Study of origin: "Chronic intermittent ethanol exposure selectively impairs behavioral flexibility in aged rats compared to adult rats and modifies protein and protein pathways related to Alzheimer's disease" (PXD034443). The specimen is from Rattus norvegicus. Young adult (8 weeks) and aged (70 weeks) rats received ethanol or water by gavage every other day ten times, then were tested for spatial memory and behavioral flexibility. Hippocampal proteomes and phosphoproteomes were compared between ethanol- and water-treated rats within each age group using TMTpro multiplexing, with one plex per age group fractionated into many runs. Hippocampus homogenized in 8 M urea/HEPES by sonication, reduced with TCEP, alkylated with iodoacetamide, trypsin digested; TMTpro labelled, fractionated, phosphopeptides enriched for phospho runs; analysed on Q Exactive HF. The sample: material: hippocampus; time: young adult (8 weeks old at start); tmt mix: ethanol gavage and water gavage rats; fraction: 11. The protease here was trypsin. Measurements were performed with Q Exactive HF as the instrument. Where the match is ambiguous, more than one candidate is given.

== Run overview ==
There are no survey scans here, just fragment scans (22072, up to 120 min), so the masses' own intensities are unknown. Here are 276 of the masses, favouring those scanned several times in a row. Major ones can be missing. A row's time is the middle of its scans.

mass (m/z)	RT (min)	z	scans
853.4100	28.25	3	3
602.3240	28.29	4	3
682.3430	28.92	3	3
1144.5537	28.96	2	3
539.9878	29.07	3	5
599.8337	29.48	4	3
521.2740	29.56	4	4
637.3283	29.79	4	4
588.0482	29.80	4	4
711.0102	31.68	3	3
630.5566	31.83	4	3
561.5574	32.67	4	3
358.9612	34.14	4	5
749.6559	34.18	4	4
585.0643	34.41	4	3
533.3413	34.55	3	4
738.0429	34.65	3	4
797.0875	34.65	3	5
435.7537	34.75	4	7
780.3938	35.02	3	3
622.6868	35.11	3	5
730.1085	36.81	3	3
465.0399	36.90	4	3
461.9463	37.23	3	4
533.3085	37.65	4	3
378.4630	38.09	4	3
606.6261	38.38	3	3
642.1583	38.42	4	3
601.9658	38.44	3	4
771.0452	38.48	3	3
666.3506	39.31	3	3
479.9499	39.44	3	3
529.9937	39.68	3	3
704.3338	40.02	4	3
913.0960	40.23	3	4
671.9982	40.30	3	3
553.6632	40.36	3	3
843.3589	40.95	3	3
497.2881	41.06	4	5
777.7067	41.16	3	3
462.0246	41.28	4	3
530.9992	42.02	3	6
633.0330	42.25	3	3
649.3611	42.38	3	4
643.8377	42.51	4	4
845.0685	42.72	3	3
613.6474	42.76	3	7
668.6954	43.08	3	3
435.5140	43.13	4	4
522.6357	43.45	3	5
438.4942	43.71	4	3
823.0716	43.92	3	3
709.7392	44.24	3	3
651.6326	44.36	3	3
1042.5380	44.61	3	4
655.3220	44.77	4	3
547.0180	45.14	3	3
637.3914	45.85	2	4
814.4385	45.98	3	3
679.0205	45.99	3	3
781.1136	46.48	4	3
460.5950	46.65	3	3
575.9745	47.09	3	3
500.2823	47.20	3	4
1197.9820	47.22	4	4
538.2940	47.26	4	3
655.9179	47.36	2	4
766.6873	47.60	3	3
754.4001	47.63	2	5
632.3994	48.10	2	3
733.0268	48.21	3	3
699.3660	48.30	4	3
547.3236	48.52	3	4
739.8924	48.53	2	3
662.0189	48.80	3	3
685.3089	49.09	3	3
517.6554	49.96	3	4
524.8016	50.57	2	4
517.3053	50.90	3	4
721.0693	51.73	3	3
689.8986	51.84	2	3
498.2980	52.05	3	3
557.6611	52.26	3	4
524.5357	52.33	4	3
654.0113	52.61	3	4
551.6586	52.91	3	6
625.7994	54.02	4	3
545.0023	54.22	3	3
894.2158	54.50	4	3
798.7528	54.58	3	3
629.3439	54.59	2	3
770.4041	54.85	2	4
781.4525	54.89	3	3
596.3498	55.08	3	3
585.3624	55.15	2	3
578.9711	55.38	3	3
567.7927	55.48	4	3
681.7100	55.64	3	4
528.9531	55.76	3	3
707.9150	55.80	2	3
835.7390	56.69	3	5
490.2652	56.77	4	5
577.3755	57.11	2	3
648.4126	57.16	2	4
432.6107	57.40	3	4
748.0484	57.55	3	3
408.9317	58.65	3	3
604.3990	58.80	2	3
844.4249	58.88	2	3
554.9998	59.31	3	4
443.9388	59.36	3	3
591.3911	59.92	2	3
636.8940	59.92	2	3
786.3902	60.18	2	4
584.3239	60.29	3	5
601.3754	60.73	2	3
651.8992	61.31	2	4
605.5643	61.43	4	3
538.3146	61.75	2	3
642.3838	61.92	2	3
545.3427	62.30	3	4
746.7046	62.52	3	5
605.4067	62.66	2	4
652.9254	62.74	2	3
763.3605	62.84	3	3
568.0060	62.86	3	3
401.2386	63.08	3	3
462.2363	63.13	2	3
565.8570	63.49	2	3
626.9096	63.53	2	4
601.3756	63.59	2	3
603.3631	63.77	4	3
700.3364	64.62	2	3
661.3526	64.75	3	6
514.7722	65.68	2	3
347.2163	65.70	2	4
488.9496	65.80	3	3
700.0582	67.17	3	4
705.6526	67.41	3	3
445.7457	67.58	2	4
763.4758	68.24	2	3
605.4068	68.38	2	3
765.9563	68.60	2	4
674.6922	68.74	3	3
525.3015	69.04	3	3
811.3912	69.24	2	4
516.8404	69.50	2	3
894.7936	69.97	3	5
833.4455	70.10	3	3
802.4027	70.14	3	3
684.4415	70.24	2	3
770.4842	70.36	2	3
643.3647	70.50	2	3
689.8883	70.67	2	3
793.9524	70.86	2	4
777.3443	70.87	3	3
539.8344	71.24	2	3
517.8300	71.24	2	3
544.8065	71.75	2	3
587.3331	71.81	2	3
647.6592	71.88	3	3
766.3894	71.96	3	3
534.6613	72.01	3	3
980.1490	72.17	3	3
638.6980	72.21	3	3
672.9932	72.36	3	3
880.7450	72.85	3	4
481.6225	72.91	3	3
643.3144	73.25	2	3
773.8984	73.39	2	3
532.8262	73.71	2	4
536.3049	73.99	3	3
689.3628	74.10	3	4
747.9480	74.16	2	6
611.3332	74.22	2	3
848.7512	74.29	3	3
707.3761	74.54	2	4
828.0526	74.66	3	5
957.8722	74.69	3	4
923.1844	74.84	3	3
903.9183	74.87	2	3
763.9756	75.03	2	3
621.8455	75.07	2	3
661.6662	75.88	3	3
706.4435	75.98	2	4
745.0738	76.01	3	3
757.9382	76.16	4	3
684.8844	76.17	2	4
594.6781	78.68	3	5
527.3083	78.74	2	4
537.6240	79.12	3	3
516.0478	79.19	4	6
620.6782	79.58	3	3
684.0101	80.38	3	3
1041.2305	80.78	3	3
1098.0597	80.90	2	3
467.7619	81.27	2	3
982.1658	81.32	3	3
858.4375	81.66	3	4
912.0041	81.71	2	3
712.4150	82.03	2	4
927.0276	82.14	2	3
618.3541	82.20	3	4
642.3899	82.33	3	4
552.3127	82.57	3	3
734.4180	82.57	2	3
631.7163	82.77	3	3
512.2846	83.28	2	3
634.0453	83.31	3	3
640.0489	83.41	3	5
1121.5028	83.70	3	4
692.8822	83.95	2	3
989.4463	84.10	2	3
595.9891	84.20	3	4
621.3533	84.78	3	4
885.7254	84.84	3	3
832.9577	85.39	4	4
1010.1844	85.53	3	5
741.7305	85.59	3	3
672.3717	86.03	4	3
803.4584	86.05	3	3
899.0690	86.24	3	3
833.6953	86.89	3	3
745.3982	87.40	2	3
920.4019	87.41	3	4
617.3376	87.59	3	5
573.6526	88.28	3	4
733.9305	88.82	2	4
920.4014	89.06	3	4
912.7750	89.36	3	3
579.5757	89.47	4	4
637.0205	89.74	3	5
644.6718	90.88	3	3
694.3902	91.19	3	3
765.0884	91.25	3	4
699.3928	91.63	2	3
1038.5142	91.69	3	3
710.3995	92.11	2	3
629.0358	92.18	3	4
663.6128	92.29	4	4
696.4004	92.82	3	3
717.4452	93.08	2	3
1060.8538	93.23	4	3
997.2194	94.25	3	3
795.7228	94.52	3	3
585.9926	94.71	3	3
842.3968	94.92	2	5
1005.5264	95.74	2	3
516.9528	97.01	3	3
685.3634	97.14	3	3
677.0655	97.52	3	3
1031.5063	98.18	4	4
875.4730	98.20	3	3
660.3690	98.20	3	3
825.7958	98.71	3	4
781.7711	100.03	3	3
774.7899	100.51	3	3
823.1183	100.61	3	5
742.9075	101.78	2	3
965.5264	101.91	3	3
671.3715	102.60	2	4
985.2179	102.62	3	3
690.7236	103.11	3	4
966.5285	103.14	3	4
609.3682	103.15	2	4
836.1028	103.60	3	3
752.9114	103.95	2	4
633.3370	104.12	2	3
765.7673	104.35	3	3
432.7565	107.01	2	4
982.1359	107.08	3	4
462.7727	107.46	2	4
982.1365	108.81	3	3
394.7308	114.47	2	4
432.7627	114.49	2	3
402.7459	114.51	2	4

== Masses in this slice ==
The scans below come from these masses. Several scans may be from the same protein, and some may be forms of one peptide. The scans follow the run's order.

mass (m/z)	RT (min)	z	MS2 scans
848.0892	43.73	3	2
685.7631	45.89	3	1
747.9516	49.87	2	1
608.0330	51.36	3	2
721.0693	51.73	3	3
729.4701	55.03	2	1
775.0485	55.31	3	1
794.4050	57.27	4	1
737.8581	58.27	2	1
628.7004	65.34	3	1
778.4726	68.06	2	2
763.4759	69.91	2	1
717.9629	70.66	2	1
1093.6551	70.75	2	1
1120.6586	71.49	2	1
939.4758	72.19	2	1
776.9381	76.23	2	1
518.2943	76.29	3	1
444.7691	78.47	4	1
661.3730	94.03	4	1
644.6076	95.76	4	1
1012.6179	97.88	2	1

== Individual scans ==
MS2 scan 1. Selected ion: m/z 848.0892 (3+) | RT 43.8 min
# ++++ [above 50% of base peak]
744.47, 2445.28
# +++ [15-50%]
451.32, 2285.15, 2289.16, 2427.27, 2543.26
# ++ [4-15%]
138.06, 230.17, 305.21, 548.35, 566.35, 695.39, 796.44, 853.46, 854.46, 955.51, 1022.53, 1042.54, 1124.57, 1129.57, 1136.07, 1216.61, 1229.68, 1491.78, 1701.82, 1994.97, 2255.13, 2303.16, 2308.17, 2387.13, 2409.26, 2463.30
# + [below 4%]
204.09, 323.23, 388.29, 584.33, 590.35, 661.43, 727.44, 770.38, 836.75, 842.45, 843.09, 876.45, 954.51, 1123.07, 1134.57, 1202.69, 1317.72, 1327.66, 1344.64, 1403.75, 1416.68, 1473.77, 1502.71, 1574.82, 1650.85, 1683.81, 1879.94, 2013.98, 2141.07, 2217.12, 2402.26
Fragment assignments:
ion	m/z
y1	451.32
y2	566.35
y3	695.39
y4	796.44
y5	853.46
y6	954.51
y10	1344.64
y12	1502.71
b2	548.35
b3	661.43
b4	842.45
b9	1327.66
b4-H3PO4	744.47
b6-H2O	1022.53
b9-H3PO4	1229.68
b11-H3PO4	1403.75
cleaved tag	305.21
Putative peptide: [TMTpro]-SRLT[Phospho]PTSAESSSTGTEDK[TMTpro] - 0.98
Protein: Isoform 2 of Sequestosome-1 (Sqstm1, O08623-2) (or a close relative)

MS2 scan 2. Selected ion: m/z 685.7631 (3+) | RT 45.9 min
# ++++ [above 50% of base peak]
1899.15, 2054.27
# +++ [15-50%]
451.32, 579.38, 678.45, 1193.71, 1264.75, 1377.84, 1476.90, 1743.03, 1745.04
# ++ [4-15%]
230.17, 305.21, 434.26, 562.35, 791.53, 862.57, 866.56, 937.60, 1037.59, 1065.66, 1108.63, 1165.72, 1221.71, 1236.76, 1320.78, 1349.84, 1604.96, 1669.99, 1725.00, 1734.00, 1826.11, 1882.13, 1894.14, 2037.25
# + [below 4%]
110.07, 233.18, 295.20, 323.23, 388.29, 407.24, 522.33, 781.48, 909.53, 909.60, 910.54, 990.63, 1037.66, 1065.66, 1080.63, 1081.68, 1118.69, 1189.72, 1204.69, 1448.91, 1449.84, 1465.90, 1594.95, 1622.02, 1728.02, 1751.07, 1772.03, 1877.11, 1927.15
Fragment assignments:
ion	m/z
y1	451.32
y2	579.38
y3	678.45
y4	791.53
y5	862.57
y6	990.63
y7	1118.69
y8	1189.72
y9	1622.02
b1	434.26
b2	866.56
b3	937.60
b4	1065.66
b5	1193.71
b6	1264.75
b7	1377.84
b8	1476.90
b9	1604.96
y2-NH3	562.35
a3	909.60
a4	1037.66
a5	1165.72
a6	1236.76
a7	1349.84
a8	1448.91
cleaved tag	305.21
Putative peptide: [TMTpro]-EK[TMTpro]AQQALVQK[TMTpro] - 0.99
Protein: ATP synthase peripheral stalk subunit b, mitochondrial (Atp5pb, P19511)

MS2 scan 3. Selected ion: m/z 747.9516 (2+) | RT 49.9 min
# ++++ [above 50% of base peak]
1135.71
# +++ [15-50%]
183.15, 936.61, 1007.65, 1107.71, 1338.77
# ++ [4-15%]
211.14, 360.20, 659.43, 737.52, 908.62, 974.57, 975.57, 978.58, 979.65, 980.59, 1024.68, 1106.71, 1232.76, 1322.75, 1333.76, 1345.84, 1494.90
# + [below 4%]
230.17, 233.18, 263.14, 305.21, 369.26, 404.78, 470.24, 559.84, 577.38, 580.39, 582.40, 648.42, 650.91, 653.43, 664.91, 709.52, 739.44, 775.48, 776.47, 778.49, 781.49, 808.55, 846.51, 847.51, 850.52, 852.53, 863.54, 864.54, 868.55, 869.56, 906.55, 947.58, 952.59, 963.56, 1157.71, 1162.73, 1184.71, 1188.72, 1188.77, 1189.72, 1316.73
Fragment assignments:
ion	m/z
y2	263.14
y3	360.20
b1	737.52
b2	808.55
b3	936.61
b4	1007.65
b5	1135.71
b6	1232.76
b7	1345.84
y4-H2O	470.24
b5-NH3 2+	559.84
b7-NH3 2+	664.91
a1	709.52
a3	908.62
a4	979.65
a5	1107.71
precursor-NH3 2+	739.44
precursor	1494.90
internal PI-CO	183.15
internal PI	211.14
cleaved tag	305.21
Putative peptide: [TMTpro]-K[TMTpro]AQAQPIM - 0.99
Protein: ATP synthase peripheral stalk subunit b, mitochondrial (Atp5pb, P19511)

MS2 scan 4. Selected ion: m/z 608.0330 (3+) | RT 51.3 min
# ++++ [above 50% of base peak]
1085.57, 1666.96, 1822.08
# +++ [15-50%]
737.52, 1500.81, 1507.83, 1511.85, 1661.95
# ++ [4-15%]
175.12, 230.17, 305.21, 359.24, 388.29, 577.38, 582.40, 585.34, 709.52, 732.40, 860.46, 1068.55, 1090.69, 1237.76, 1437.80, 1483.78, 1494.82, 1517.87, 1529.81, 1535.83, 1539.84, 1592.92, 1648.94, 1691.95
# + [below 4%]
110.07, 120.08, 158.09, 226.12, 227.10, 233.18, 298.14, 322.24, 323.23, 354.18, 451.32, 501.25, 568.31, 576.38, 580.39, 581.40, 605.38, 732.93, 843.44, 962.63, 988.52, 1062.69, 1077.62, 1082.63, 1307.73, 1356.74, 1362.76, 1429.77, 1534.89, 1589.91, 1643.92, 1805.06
Fragment assignments:
ion	m/z
y1	175.12
y3	359.24
y5	585.34
y6	732.40
y7	860.46
y8	988.52
y9	1085.57
b1	737.52
b3	962.63
b4	1090.69
b5	1237.76
b8	1534.89
y1-NH3	158.09
y5-NH3	568.31
y7-NH3	843.44
y9-NH3	1068.55
b8-NH3	1517.87
a1	709.52
a4	1062.69
precursor	1822.08
internal PEA	298.14
internal PQQ	354.18
internal PQQF	501.25
F immonium	120.08
cleaved tag	305.21
Putative peptide: [TMTpro]-K[TMTpro]PQQFPEALR - 0.99
Protein: Integrin subunit alpha D (Itgam, A0A0G2K4L8)

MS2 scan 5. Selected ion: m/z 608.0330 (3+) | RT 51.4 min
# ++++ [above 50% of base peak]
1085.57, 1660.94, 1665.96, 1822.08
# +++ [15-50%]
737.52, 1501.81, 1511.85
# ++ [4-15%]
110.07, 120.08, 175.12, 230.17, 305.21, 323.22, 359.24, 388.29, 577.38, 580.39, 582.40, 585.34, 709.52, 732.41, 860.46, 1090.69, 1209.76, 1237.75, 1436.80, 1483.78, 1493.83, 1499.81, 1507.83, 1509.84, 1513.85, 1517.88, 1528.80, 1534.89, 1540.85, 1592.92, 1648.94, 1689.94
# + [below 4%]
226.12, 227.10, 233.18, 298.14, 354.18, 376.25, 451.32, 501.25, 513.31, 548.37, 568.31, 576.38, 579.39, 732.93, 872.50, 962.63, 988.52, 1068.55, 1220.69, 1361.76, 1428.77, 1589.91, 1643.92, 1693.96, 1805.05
The same precursor as scan 4 and at about the same time. Recurring here: that scan's b8, y1, y3, y5, y6, y7, y8 and y9.
Fragment assignments:
ion	m/z
y1	175.12
y3	359.24
y5	585.34
y6	732.41
y7	860.46
y8	988.52
y9	1085.57
b1	737.52
b3	962.63
b4	1090.69
b5	1237.75
b8	1534.89
y5-NH3	568.31
y9-NH3	1068.55
a1	709.52
a5	1209.76
precursor	1822.08
internal PEA	298.14
internal PQQ	354.18
internal PQQF	501.25
F immonium	120.08
cleaved tag	305.21
Putative peptide: [TMTpro]-K[TMTpro]PQQFPEALR - 0.99
Protein: Integrin subunit alpha D (Itgam, A0A0G2K4L8)

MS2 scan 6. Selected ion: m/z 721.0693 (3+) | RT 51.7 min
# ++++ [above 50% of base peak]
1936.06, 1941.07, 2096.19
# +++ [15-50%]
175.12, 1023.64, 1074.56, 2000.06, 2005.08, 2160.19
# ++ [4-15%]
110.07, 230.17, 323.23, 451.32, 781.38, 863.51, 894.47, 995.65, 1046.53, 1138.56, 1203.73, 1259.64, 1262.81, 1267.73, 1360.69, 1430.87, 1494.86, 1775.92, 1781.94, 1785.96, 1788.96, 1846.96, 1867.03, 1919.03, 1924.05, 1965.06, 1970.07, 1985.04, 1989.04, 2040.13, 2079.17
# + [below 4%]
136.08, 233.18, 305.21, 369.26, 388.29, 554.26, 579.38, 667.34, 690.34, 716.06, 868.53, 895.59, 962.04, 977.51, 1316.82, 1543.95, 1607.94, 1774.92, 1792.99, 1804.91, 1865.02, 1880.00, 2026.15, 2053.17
Fragment assignments:
ion	m/z
y1	175.12
y4	554.26
y5	667.34
y6	781.38
y7	894.47
y9	1138.56
b1 2+	369.26
b3	895.59
b4	1023.64
b6	1267.73
b8	1494.86
b9	1607.94
y8-CH4SO	977.51
y9-CH4SO	1074.56
y11-CH4SO	1259.64
y12-CH4SO	1360.69
b6-CH4SO	1203.73
b7-CH4SO	1316.82
b8-CH4SO	1430.87
b9-CH4SO	1543.95
b12-NH3	1970.07
a4	995.65
Y immonium	136.08
cleaved tag	305.21
Putative peptide: [TMTpro]-K[TMTpro]TGQPM[Oxidation]INLYTDR - 0.90
Protein: RNA-binding protein FUS (Fus, F7FDP3)

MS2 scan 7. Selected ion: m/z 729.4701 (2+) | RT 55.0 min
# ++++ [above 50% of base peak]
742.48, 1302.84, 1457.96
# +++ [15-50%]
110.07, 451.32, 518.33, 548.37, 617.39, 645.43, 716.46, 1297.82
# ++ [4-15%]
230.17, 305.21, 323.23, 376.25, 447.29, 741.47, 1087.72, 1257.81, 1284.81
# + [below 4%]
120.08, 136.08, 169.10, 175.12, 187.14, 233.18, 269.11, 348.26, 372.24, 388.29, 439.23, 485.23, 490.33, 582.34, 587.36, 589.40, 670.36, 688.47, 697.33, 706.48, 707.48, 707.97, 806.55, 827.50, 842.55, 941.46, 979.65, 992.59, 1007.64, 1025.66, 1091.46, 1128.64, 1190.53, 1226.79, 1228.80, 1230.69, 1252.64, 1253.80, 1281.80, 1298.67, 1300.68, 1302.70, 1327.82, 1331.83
Fragment assignments:
ion	m/z
y1	451.32
y2	548.37
y3	645.43
y4	742.48
b1	376.25
b2	447.29
b3	518.33
b4	617.39
b5	716.46
a1	348.26
a3	490.33
a4	589.40
a5	688.47
cleaved tag	305.21
Putative peptide: [TMTpro]-AAAVVPPPK[TMTpro] - 0.99
Protein: Treacher Collins Franceschetti syndrome 1, homolog (Predicted), isoform CRA_a (Tcof1_predicted, A6IXE0)

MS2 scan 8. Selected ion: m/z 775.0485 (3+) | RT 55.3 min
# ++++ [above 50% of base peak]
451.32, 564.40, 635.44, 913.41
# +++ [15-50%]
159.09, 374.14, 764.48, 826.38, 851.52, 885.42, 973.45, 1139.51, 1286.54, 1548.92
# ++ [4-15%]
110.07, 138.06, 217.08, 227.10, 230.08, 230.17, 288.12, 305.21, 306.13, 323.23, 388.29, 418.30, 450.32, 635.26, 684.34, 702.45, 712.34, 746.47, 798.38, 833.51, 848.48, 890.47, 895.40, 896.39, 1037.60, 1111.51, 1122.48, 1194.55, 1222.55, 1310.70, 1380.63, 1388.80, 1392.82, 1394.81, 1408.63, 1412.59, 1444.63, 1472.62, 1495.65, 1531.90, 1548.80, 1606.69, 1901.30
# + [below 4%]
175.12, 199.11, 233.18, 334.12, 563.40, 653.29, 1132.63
Fragment assignments:
ion	m/z
y1	451.32
y2	564.40
y3	635.44
y4	764.48
y5	851.52
y6	1037.60
b2	230.08
b7	712.34
b8	826.38
b9	913.41
b11	1139.51
b12	1286.54
b13	1472.62
y4-H2O	746.47
y5-H2O	833.51
b9-H2O	895.40
b9-NH3	896.39
b11-NH3	1122.48
b12-CH4SO	1222.55
b12-NH3 2+	635.26
b13-CH4SO	1408.63
b14-CH4SO	1495.65
a7	684.34
a8	798.38
a9	885.42
a11	1111.51
a13	1444.63
internal PE-CO	199.11
internal SE	217.08
internal PE	227.10
internal SEA	288.12
internal M[Oxidation]W-CO	306.13
internal M[Oxidation]W	334.12
internal PEM[Oxidation]	374.14
W immonium	159.09
cleaved tag	305.21
Putative peptide: DNTRPGANSPEM[Oxidation]WSEAIK[TMTpro] - 0.99
Protein: ATP-dependent RNA helicase DDX1 (Ddx1, Q641Y8)

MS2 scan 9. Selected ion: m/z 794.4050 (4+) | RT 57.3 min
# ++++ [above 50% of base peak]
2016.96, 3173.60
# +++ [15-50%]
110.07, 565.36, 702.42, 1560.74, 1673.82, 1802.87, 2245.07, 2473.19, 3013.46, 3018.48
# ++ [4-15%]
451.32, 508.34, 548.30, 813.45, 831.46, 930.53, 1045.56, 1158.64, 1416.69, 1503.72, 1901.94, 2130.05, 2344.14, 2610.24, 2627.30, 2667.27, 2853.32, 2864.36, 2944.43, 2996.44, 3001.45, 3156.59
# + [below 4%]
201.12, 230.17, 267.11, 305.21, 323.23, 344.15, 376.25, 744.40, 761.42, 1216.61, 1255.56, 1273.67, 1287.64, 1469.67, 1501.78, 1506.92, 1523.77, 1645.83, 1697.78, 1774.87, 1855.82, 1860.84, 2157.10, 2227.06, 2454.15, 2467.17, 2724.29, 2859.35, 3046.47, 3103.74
Fragment assignments:
ion	m/z
y1	451.32
y2	508.34
y3	565.36
y4	702.42
y5	831.46
y6	930.53
y7	1045.56
y8	1158.64
y9	1273.67
y11	1501.78
y18	2157.10
y22	2627.30
b1	376.25
b3	548.30
b5	761.42
b9	1216.61
b10	1287.64
b11	1416.69
b12	1503.72
b13	1560.74
b14	1673.82
b15	1802.87
b16	1901.94
b17	2016.96
b18	2130.05
b19	2245.07
b20	2344.14
b21	2473.19
b22	2610.24
b23	2667.27
b24	2724.29
y5-H2O	813.45
b5-NH3	744.40
b19-H2O	2227.06
a14	1645.83
a15	1774.87
internal EH	267.11
internal EVD	344.15
H immonium	110.07
cleaved tag	305.21
Putative peptide: [TMTpro]-AGDGRPC[Carbamidomethyl]PTAESGIEVDIDVEHGGK[TMTpro] - 0.99
Protein: Isoform 2 of Sequestosome-1 (Sqstm1, O08623-2)

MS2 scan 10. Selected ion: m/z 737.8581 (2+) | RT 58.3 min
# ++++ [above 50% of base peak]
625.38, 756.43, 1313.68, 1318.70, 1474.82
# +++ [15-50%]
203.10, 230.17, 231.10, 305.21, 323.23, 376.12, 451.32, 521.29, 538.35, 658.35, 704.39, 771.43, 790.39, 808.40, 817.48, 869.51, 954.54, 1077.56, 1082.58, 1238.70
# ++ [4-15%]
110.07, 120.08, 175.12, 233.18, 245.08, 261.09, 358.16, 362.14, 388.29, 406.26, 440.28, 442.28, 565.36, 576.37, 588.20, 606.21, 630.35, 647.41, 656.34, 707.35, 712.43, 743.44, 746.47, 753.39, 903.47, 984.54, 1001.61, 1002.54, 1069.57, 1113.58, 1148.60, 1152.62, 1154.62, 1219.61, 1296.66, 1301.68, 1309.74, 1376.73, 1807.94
Fragment assignments:
ion	m/z
y1	451.32
y2	538.35
y3	625.38
y4	756.43
y5	869.51
y6	984.54
y7	1113.58
b2	231.10
b3	362.14
b5	606.21
b5-H2O	588.20
a2	203.10
internal MED	376.12
cleaved tag	305.21
Putative peptide: TEMEDLMSSK[TMTpro] - 0.99
Protein: Myosin-9 (Myh9, Q62812)

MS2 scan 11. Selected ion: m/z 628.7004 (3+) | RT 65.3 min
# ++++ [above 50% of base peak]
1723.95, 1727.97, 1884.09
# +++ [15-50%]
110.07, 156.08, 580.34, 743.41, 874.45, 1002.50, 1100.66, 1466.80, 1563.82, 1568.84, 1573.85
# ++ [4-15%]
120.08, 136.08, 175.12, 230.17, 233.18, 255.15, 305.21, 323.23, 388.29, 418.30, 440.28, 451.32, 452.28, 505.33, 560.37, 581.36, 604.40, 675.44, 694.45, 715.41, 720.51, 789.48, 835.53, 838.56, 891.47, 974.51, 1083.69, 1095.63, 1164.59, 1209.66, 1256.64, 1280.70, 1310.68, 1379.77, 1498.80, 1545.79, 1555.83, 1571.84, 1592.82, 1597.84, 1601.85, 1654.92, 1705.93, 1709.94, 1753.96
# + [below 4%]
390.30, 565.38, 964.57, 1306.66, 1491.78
Fragment assignments:
ion	m/z
y1	175.12
y3	720.51
y4	835.53
y5	964.57
y7	1209.66
y8	1280.70
y9	1379.77
y10	1466.80
b1	418.30
b2	505.33
b3	604.40
b4	675.44
b5	789.48
b8	1164.59
a1	390.30
precursor	1884.09
cleaved tag	305.21
Putative peptide: [TMTpro]-LSVANMEDLK[TMTpro]R - 0.99
Protein: Diacylglycerol lipase-beta (Daglb, P0C1S9)

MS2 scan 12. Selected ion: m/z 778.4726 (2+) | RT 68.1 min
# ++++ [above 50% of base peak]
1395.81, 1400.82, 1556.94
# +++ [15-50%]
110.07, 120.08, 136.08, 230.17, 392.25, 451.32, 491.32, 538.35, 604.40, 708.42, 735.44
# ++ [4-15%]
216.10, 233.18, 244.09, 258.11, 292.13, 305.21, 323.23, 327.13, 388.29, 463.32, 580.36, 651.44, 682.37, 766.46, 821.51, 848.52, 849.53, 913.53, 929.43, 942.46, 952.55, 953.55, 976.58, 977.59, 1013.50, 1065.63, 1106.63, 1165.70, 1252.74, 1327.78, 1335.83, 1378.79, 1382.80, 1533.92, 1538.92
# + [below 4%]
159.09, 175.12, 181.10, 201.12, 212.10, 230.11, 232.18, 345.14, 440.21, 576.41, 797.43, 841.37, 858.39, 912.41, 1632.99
Fragment assignments:
ion	m/z
y1	451.32
y2	580.36
y3	708.42
y4	821.51
y5	952.55
y6	1065.63
b1	392.25
b2	491.32
b3	604.40
b4	735.44
b5	848.52
b6	976.58
a2	463.32
a3	576.41
cleaved tag	305.21
Putative peptide: [TMTpro]-SVIMLQEK[TMTpro] - 0.99
Protein: CRK SH3-binding GNRP (Rapgef1, F1M8L9)

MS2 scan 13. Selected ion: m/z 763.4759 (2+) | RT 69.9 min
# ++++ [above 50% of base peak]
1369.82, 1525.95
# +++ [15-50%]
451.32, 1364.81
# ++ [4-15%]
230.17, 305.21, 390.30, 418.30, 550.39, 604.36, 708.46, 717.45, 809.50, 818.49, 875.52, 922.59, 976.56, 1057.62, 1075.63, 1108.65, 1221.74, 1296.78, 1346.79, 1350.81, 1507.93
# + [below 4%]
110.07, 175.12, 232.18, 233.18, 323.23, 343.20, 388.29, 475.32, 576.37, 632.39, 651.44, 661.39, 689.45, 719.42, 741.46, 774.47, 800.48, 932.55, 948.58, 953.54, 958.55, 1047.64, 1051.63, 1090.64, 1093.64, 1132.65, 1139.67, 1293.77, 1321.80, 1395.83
Fragment assignments:
ion	m/z
y1	451.32
y2	550.39
y3	651.44
y4	708.46
y5	809.50
y6	922.59
y7	1051.63
y8	1108.65
b1	418.30
b2	475.32
b3	604.36
b4	717.45
b5	818.49
b6	875.52
b7	976.56
b8	1075.63
y8-H2O	1090.64
b5-H2O	800.48
b7-H2O	958.55
b8-H2O	1057.62
a1	390.30
a3	576.37
a4	689.45
a8	1047.64
precursor	1525.95
cleaved tag	305.21
Putative peptide: [TMTpro]-LGELTGTVK[TMTpro] - 0.99
Protein: Mitochondrial import inner membrane translocase subunit TIM44 (Timm44, O35094)

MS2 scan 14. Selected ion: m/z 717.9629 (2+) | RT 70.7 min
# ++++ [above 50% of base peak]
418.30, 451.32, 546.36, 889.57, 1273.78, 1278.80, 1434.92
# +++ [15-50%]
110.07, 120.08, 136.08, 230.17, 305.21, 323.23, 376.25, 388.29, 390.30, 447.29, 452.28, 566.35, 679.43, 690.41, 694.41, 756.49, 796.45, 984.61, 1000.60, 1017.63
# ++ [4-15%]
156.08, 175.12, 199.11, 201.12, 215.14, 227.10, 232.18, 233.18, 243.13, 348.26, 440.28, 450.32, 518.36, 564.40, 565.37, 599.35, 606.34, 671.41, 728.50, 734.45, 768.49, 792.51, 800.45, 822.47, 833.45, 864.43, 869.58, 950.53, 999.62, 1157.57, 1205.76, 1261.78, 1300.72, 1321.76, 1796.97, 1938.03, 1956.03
Fragment assignments:
ion	m/z
y1	451.32
y2	566.35
y3	679.43
y4	792.51
y5	889.57
y6	1017.63
b1	418.30
b2	546.36
b4	756.49
b5	869.58
b6	984.61
y6-H2O	999.62
y6-NH3	1000.60
a1	390.30
a2	518.36
a4	728.50
precursor	1434.92
internal QPIL	452.28
cleaved tag	305.21
Putative peptide: [TMTpro]-IQPILDK[TMTpro] - 0.99
Protein: RAD50-interacting protein 1 (Rint1, A0A8I5ZVY6)

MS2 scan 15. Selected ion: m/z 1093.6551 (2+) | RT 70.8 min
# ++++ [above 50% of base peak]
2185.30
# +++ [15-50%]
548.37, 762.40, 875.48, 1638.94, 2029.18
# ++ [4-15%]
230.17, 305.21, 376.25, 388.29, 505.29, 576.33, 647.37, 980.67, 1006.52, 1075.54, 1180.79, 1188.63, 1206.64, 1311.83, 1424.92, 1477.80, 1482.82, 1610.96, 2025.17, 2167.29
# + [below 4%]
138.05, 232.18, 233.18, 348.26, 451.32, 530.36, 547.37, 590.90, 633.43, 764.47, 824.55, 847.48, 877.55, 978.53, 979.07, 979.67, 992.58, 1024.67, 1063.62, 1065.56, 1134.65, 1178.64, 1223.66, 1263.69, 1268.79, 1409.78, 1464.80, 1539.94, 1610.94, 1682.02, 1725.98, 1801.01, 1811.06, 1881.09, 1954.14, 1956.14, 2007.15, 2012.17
Fragment assignments:
ion	m/z
y1	451.32
y2	548.37
y3	980.67
y5	1180.79
y6	1311.83
y7	1424.92
y8	1539.94
y10	1682.02
y11	1811.06
b1	376.25
b2	505.29
b3	576.33
b4	647.37
b5	762.40
b6	875.48
b7	1006.52
b9	1206.64
b10	1638.94
y2-H2O	530.36
b8-H2O	1075.54
b9-H2O	1188.63
a1	348.26
a6	847.48
a7	978.53
a9	1178.64
a10	1610.94
internal SLK[TMTpro]	633.43
internal MSLK[TMTpro]	764.47
cleaved tag	305.21
Putative peptide: [TMTpro]-AEAADLMSLK[TMTpro]PK[TMTpro] - 0.99
Protein: Peroxiredoxin-like 2A (Prxl2a, Q6AXX6)

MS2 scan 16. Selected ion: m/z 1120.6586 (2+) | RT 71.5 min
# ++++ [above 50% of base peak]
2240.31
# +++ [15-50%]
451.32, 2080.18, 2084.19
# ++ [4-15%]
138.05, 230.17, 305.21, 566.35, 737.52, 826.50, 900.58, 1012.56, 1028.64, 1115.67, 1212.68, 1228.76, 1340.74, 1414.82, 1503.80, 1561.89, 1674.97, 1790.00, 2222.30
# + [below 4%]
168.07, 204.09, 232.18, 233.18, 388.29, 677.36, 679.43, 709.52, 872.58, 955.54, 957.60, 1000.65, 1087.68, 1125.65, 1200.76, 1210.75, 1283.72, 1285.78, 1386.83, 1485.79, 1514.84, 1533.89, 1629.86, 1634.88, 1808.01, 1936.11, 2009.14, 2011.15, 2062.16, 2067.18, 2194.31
Fragment assignments:
ion	m/z
y1	451.32
y2	566.35
y3	679.43
y4	826.50
y5	955.54
y6	1012.56
y7	1125.65
y8	1212.68
y9	1283.72
y10	1340.74
y11	1503.80
b1	737.52
b2	900.58
b3	957.60
b4	1028.64
b5	1115.67
b6	1228.76
b7	1285.78
b8	1414.82
b9	1561.89
b10	1674.97
b11	1790.00
y11-H2O	1485.79
b6-H2O	1210.75
a1	709.52
a2	872.58
a4	1000.65
a5	1087.68
a6	1200.76
a8	1386.83
a9	1533.89
precursor	2240.31
cleaved tag	305.21
Putative peptide: [TMTpro]-K[TMTpro]YGASIGEFIDK[TMTpro] - 0.99
Protein: ATP synthase peripheral stalk subunit b, mitochondrial (Atp5pb, P19511)

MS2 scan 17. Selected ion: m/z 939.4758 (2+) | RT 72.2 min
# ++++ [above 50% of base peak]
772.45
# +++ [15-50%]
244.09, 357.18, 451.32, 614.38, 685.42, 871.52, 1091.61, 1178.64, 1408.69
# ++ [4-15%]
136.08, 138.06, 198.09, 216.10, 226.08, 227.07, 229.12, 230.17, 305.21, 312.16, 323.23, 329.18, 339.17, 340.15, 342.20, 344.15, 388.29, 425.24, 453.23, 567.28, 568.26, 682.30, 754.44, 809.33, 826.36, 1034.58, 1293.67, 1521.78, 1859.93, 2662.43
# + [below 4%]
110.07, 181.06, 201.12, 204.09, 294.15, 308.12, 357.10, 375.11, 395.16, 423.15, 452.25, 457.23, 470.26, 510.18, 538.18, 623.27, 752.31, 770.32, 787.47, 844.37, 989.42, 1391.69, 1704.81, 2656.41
Fragment assignments:
ion	m/z
y1	451.32
y2	614.38
y3	685.42
y4	772.45
y5	871.52
y6	1034.58
y7	1091.61
y8	1178.64
y9	1293.67
y10	1408.69
y11	1521.78
b2	244.09
b3	357.18
b4	470.26
b8	844.37
y4-H2O	754.44
b2-H2O	226.08
b2-NH3	227.07
b3-H2O	339.17
b3-NH3	340.15
b4-H2O	452.25
b4-NH3	453.23
b5-H2O	567.28
b5-NH3	568.26
b6-H2O	682.30
b7-NH3	770.32
b8-H2O	826.36
b9-H2O	989.42
a2	216.10
a3	329.18
internal DI-CO	201.12
internal DI	229.12
internal SGY	308.12
internal DIL	342.20
internal LDD	344.15
internal DDSG	375.11
internal DSGY	423.15
internal DILD	457.23
Y immonium	136.08
cleaved tag	305.21
Putative peptide: QDILDDSGYVSAYK[TMTpro] - 0.99
Protein: Tubulin polymerization-promoting protein family member 3 (Tppp3, Q5PPN5)

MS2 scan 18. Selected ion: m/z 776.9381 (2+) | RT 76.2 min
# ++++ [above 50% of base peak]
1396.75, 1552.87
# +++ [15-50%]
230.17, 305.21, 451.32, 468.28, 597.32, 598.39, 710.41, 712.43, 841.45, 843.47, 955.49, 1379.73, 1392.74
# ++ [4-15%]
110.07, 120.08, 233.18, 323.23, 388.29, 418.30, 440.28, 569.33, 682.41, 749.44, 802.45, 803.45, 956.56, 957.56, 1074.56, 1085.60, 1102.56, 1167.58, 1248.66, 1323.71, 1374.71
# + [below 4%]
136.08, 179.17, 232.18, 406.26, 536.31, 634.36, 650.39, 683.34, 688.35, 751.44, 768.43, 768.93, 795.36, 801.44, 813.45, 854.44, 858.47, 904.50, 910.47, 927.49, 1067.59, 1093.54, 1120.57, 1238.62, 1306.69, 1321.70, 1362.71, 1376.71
Fragment assignments:
ion	m/z
y1	451.32
y2	598.39
y3	712.43
y4	843.47
y5	956.56
y6	1085.60
b1	468.28
b2	597.32
b3	710.41
b4	841.45
b5	955.49
b6	1102.56
y6-H2O	1067.59
a1	440.28
a2	569.33
a3	682.41
a4	813.45
a5	927.49
a6	1074.56
precursor-NH3 2+	768.43
precursor	1552.87
F immonium	120.08
Y immonium	136.08
cleaved tag	305.21
precursor-NH3 2+ iso1	768.93
Putative peptide: [TMTpro]-YEIMNFK[TMTpro] - 0.99
Protein: Metabotropic glutamate receptor 5 (Grm5, P31424)

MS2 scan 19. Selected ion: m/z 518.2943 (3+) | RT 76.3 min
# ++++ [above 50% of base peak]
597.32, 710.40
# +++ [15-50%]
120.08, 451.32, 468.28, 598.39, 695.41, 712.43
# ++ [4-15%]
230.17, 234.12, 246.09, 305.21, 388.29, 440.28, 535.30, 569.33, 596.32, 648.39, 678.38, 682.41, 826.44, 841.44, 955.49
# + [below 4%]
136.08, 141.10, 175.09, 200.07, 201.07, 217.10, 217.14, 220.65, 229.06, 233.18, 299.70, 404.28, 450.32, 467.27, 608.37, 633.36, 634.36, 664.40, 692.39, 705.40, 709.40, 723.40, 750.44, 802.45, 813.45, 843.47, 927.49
The same neutral mass as scan 18, at another charge and at about the same time. Shared peaks include that scan's b2, b3, b4, b5, y1, y2, y3 and y4.
Fragment assignments:
ion	m/z
y1	451.32
y2	598.39
y2 2+	299.70
y3	712.43
y4	843.47
b1	468.28
b2	597.32
b3	710.40
b4	841.44
b5	955.49
y3-NH3	695.41
y4-NH3	826.44
b3-H2O	692.39
a1	440.28
a2	569.33
a3	682.41
a4	813.45
a5	927.49
internal MN	246.09
F immonium	120.08
Y immonium	136.08
cleaved tag	305.21
Putative peptide: [TMTpro]-YEIMNFK[TMTpro] - 0.99
Protein: Metabotropic glutamate receptor 5 (Grm5, P31424)

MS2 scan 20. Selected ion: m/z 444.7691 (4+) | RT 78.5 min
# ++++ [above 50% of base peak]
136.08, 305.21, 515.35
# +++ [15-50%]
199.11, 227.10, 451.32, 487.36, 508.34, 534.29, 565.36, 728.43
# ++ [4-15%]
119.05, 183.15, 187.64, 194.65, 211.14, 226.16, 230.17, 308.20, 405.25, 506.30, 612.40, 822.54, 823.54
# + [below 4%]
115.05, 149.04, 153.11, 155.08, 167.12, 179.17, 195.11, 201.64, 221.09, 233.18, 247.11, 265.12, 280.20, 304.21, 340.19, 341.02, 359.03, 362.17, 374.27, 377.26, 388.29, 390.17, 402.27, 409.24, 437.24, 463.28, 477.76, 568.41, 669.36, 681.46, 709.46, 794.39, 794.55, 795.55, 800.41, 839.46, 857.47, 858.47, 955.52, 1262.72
Fragment assignments:
ion	m/z
y1	451.32
y1 2+	226.16
y2	508.34
y3	565.36
y4	728.43
y5	857.47
y6 2+	477.76
b1	402.27
b2	515.35
b3	612.40
b4	709.46
b5	822.54
y5-H2O	839.46
a1	374.27
a2	487.36
a4	681.46
a5	794.55
internal GG	115.05
internal PP-CO	167.12
internal LP-CO	183.15
internal PP	195.11
internal PE-CO	199.11
internal LP	211.14
internal YG	221.09
internal PE	227.10
internal LPP	308.20
internal LPE	340.19
internal PEY	390.17
internal PPLP	405.25
internal PLPE	437.24
internal PPLPE	534.29
Y immonium	136.08
cleaved tag	305.21
Putative peptide: [TMTpro]-PLPPLPEYGGK[TMTpro] - 0.99
Protein: ATP synthase peripheral stalk subunit b, mitochondrial (Atp5pb, P19511)

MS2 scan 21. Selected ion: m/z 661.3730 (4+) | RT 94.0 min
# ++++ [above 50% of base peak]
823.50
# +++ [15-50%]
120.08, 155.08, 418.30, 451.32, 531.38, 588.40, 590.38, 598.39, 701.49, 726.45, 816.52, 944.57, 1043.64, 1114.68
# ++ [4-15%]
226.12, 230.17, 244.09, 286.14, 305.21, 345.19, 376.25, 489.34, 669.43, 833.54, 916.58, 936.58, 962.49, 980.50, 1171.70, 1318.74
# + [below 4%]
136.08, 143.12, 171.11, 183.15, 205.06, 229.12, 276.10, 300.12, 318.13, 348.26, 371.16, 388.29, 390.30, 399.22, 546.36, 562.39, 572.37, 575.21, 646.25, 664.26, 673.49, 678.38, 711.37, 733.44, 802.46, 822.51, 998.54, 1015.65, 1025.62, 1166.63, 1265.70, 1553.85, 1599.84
Fragment assignments:
ion	m/z
y1	451.32
y2	598.39
y3	669.43
y4	726.45
y5	823.50
y6	936.58
y13	1599.84
b1	418.30
b2	531.38
b3	588.40
b4	701.49
b5	816.52
b6	944.57
b7	1043.64
b8	1114.68
b9	1171.70
b10	1318.74
y16-H2O 2+	962.49
b7-H2O	1025.62
a1	390.30
a4	673.49
a6	916.58
a7	1015.65
internal IG-CO	143.12
internal PG	155.08
internal IG	171.11
internal GM[Oxidation]	205.06
internal PGA	226.12
internal LD	229.12
internal DQ	244.09
internal AGM[Oxidation]	276.10
internal GLD	286.14
internal SET-H2O	300.12
internal SET	318.13
internal IGLD	399.22
F immonium	120.08
cleaved tag	305.21
Putative peptide: [TMTpro]-IIGLDQVAGM[Oxidation]SETALPGAFK[TMTpro] - 0.99
Protein: Myosin-9 (Myh9, Q62812)

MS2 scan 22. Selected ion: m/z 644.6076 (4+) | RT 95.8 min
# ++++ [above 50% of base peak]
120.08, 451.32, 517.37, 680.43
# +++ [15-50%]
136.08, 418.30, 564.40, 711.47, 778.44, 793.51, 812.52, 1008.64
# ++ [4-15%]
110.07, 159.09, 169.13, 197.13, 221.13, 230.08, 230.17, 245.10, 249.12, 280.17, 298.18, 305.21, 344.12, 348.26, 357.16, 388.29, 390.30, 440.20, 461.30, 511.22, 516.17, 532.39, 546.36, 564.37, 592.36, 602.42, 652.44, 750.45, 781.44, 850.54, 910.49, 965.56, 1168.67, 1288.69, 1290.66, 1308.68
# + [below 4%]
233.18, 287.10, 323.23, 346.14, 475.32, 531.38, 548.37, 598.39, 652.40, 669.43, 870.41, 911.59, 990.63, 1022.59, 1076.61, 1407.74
Fragment assignments:
ion	m/z
y1	451.32
y2	564.40
y3	711.47
y4	812.52
y5	911.59
y6	1008.64
y7	1168.67
b1	418.30
b2	517.37
b3	680.43
b4	793.51
b5	850.54
b6	965.56
b7	1022.59
b10	1308.68
b11	1407.74
y6-H2O	990.63
b10-H2O	1290.66
a1	390.30
a3	652.44
internal PV-CO	169.13
internal PV	197.13
internal TF-CO	221.13
internal ND	230.08
internal TF	249.12
internal PVT-H2O	280.17
internal GND	287.10
internal PVT	298.18
internal DGGN	344.12
internal VC[Carbamidomethyl]P	357.16
F immonium	120.08
Y immonium	136.08
cleaved tag	305.21
Putative peptide: [TMTpro]-IVYIGDGGNDVC[Carbamidomethyl]PVTFLK[TMTpro] - 0.99
Protein: Pyridoxal phosphate phosphatase PHOSPHO2 (Phospho2, Q66HC4)

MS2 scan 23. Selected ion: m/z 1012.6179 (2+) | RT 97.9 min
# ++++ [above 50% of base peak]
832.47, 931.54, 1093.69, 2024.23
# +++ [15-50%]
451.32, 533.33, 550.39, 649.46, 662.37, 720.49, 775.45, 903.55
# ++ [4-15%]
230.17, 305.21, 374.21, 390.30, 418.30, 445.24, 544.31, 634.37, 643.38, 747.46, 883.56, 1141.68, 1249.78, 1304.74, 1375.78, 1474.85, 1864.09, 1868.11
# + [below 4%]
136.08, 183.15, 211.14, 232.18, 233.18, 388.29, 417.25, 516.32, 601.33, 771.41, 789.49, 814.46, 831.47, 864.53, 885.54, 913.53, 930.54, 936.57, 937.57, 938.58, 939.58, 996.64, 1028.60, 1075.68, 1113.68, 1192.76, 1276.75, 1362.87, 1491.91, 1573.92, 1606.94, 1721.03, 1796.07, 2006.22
Fragment assignments:
ion	m/z
y1	451.32
y2	550.39
y3	649.46
y4	720.49
y5	883.56
y6	996.64
y7	1093.69
y8	1192.76
y9	1249.78
y10	1362.87
y11	1491.91
y12	1606.94
b1	418.30
b2	533.33
b3	662.37
b4	775.45
b5	832.47
b6	931.54
b7	1028.60
b8	1141.68
b9	1304.74
b10	1375.78
b11	1474.85
b12	1573.92
b5-H2O	814.46
b6-H2O	913.53
a1	390.30
a3	634.37
a4	747.46
a6	903.55
a8	1113.68
a9	1276.75
precursor	2024.23
internal PL-CO	183.15
internal PL	211.14
internal PLY	374.21
internal PLYA	445.24
internal PLYAV	544.31
internal PLYAVV	643.38
Y immonium	136.08
cleaved tag	305.21
Putative peptide: [TMTpro]-LDELGVPLYAVVK[TMTpro] - 0.99
Protein: Peroxiredoxin-like 2A (Prxl2a, Q6AXX6)

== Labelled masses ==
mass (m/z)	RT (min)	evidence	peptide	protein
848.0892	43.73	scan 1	[TMTpro]-SRLT[Phospho]PTSAESSSTGTEDK[TMTpro]	Sqstm1 (or a close relative)
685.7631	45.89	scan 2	[TMTpro]-EK[TMTpro]AQQALVQK[TMTpro]	Atp5pb
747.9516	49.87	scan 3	[TMTpro]-K[TMTpro]AQAQPIM	Atp5pb
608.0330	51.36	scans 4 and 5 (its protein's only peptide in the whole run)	[TMTpro]-K[TMTpro]PQQFPEALR	Itgam (rests on one peptide)
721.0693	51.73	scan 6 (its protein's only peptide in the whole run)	[TMTpro]-K[TMTpro]TGQPM[Oxidation]INLYTDR	Fus (rests on one peptide)
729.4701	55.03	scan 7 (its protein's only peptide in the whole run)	[TMTpro]-AAAVVPPPK[TMTpro]	Treacher Collins Franceschetti syndrome 1, homolog (Predicted), isoform CRA_a (A6IXE0) (rests on one peptide)
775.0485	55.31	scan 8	DNTRPGANSPEM[Oxidation]WSEAIK[TMTpro]	Ddx1
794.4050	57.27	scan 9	[TMTpro]-AGDGRPC[Carbamidomethyl]PTAESGIEVDIDVEHGGK[TMTpro]	Sqstm1
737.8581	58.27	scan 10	TEMEDLMSSK[TMTpro]	Myh9
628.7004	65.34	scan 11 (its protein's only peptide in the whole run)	[TMTpro]-LSVANMEDLK[TMTpro]R	Daglb (rests on one peptide)
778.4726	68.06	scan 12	[TMTpro]-SVIMLQEK[TMTpro]	Rapgef1
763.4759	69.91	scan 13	[TMTpro]-LGELTGTVK[TMTpro]	Timm44
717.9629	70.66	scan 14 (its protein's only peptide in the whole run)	[TMTpro]-IQPILDK[TMTpro]	Rint1 (rests on one peptide)
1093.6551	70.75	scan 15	[TMTpro]-AEAADLMSLK[TMTpro]PK[TMTpro]	Prxl2a
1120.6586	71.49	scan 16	[TMTpro]-K[TMTpro]YGASIGEFIDK[TMTpro]	Atp5pb
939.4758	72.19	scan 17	QDILDDSGYVSAYK[TMTpro]	Tppp3
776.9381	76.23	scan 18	[TMTpro]-YEIMNFK[TMTpro]	Grm5
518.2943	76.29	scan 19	[TMTpro]-YEIMNFK[TMTpro]	Grm5
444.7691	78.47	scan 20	[TMTpro]-PLPPLPEYGGK[TMTpro]	Atp5pb
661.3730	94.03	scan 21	[TMTpro]-IIGLDQVAGM[Oxidation]SETALPGAFK[TMTpro]	Myh9
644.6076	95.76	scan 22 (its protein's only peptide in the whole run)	[TMTpro]-IVYIGDGGNDVC[Carbamidomethyl]PVTFLK[TMTpro]	Phospho2 (rests on one peptide)
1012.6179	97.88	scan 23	[TMTpro]-LDELGVPLYAVVK[TMTpro]	Prxl2a

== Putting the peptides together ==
- Scans 1 and 9: 2 peptides of Isoform 2 of Sequestosome-1 (Sqstm1, O08623-2). These scans cover residues 210-234 and 236-253 of its 412 residues. 1 of the peptides could also come from a close relative.
- Scans 2, 3, 16 and 20: 4 peptides of ATP synthase peripheral stalk subunit b, mitochondrial (Atp5pb, P19511). These scans cover residues 43-53, 115-126, 153-162 and 249-256 of its 256 residues.
- Scans 10 and 21: 2 peptides of Myosin-9 (Myh9, Q62812). These scans cover residues 618-637 and 1505-1514 of its 1961 residues.
- Scans 15 and 23: 2 peptides of Peroxiredoxin-like 2A (Prxl2a, Q6AXX6). These scans cover residues 90-114 of its 229 residues.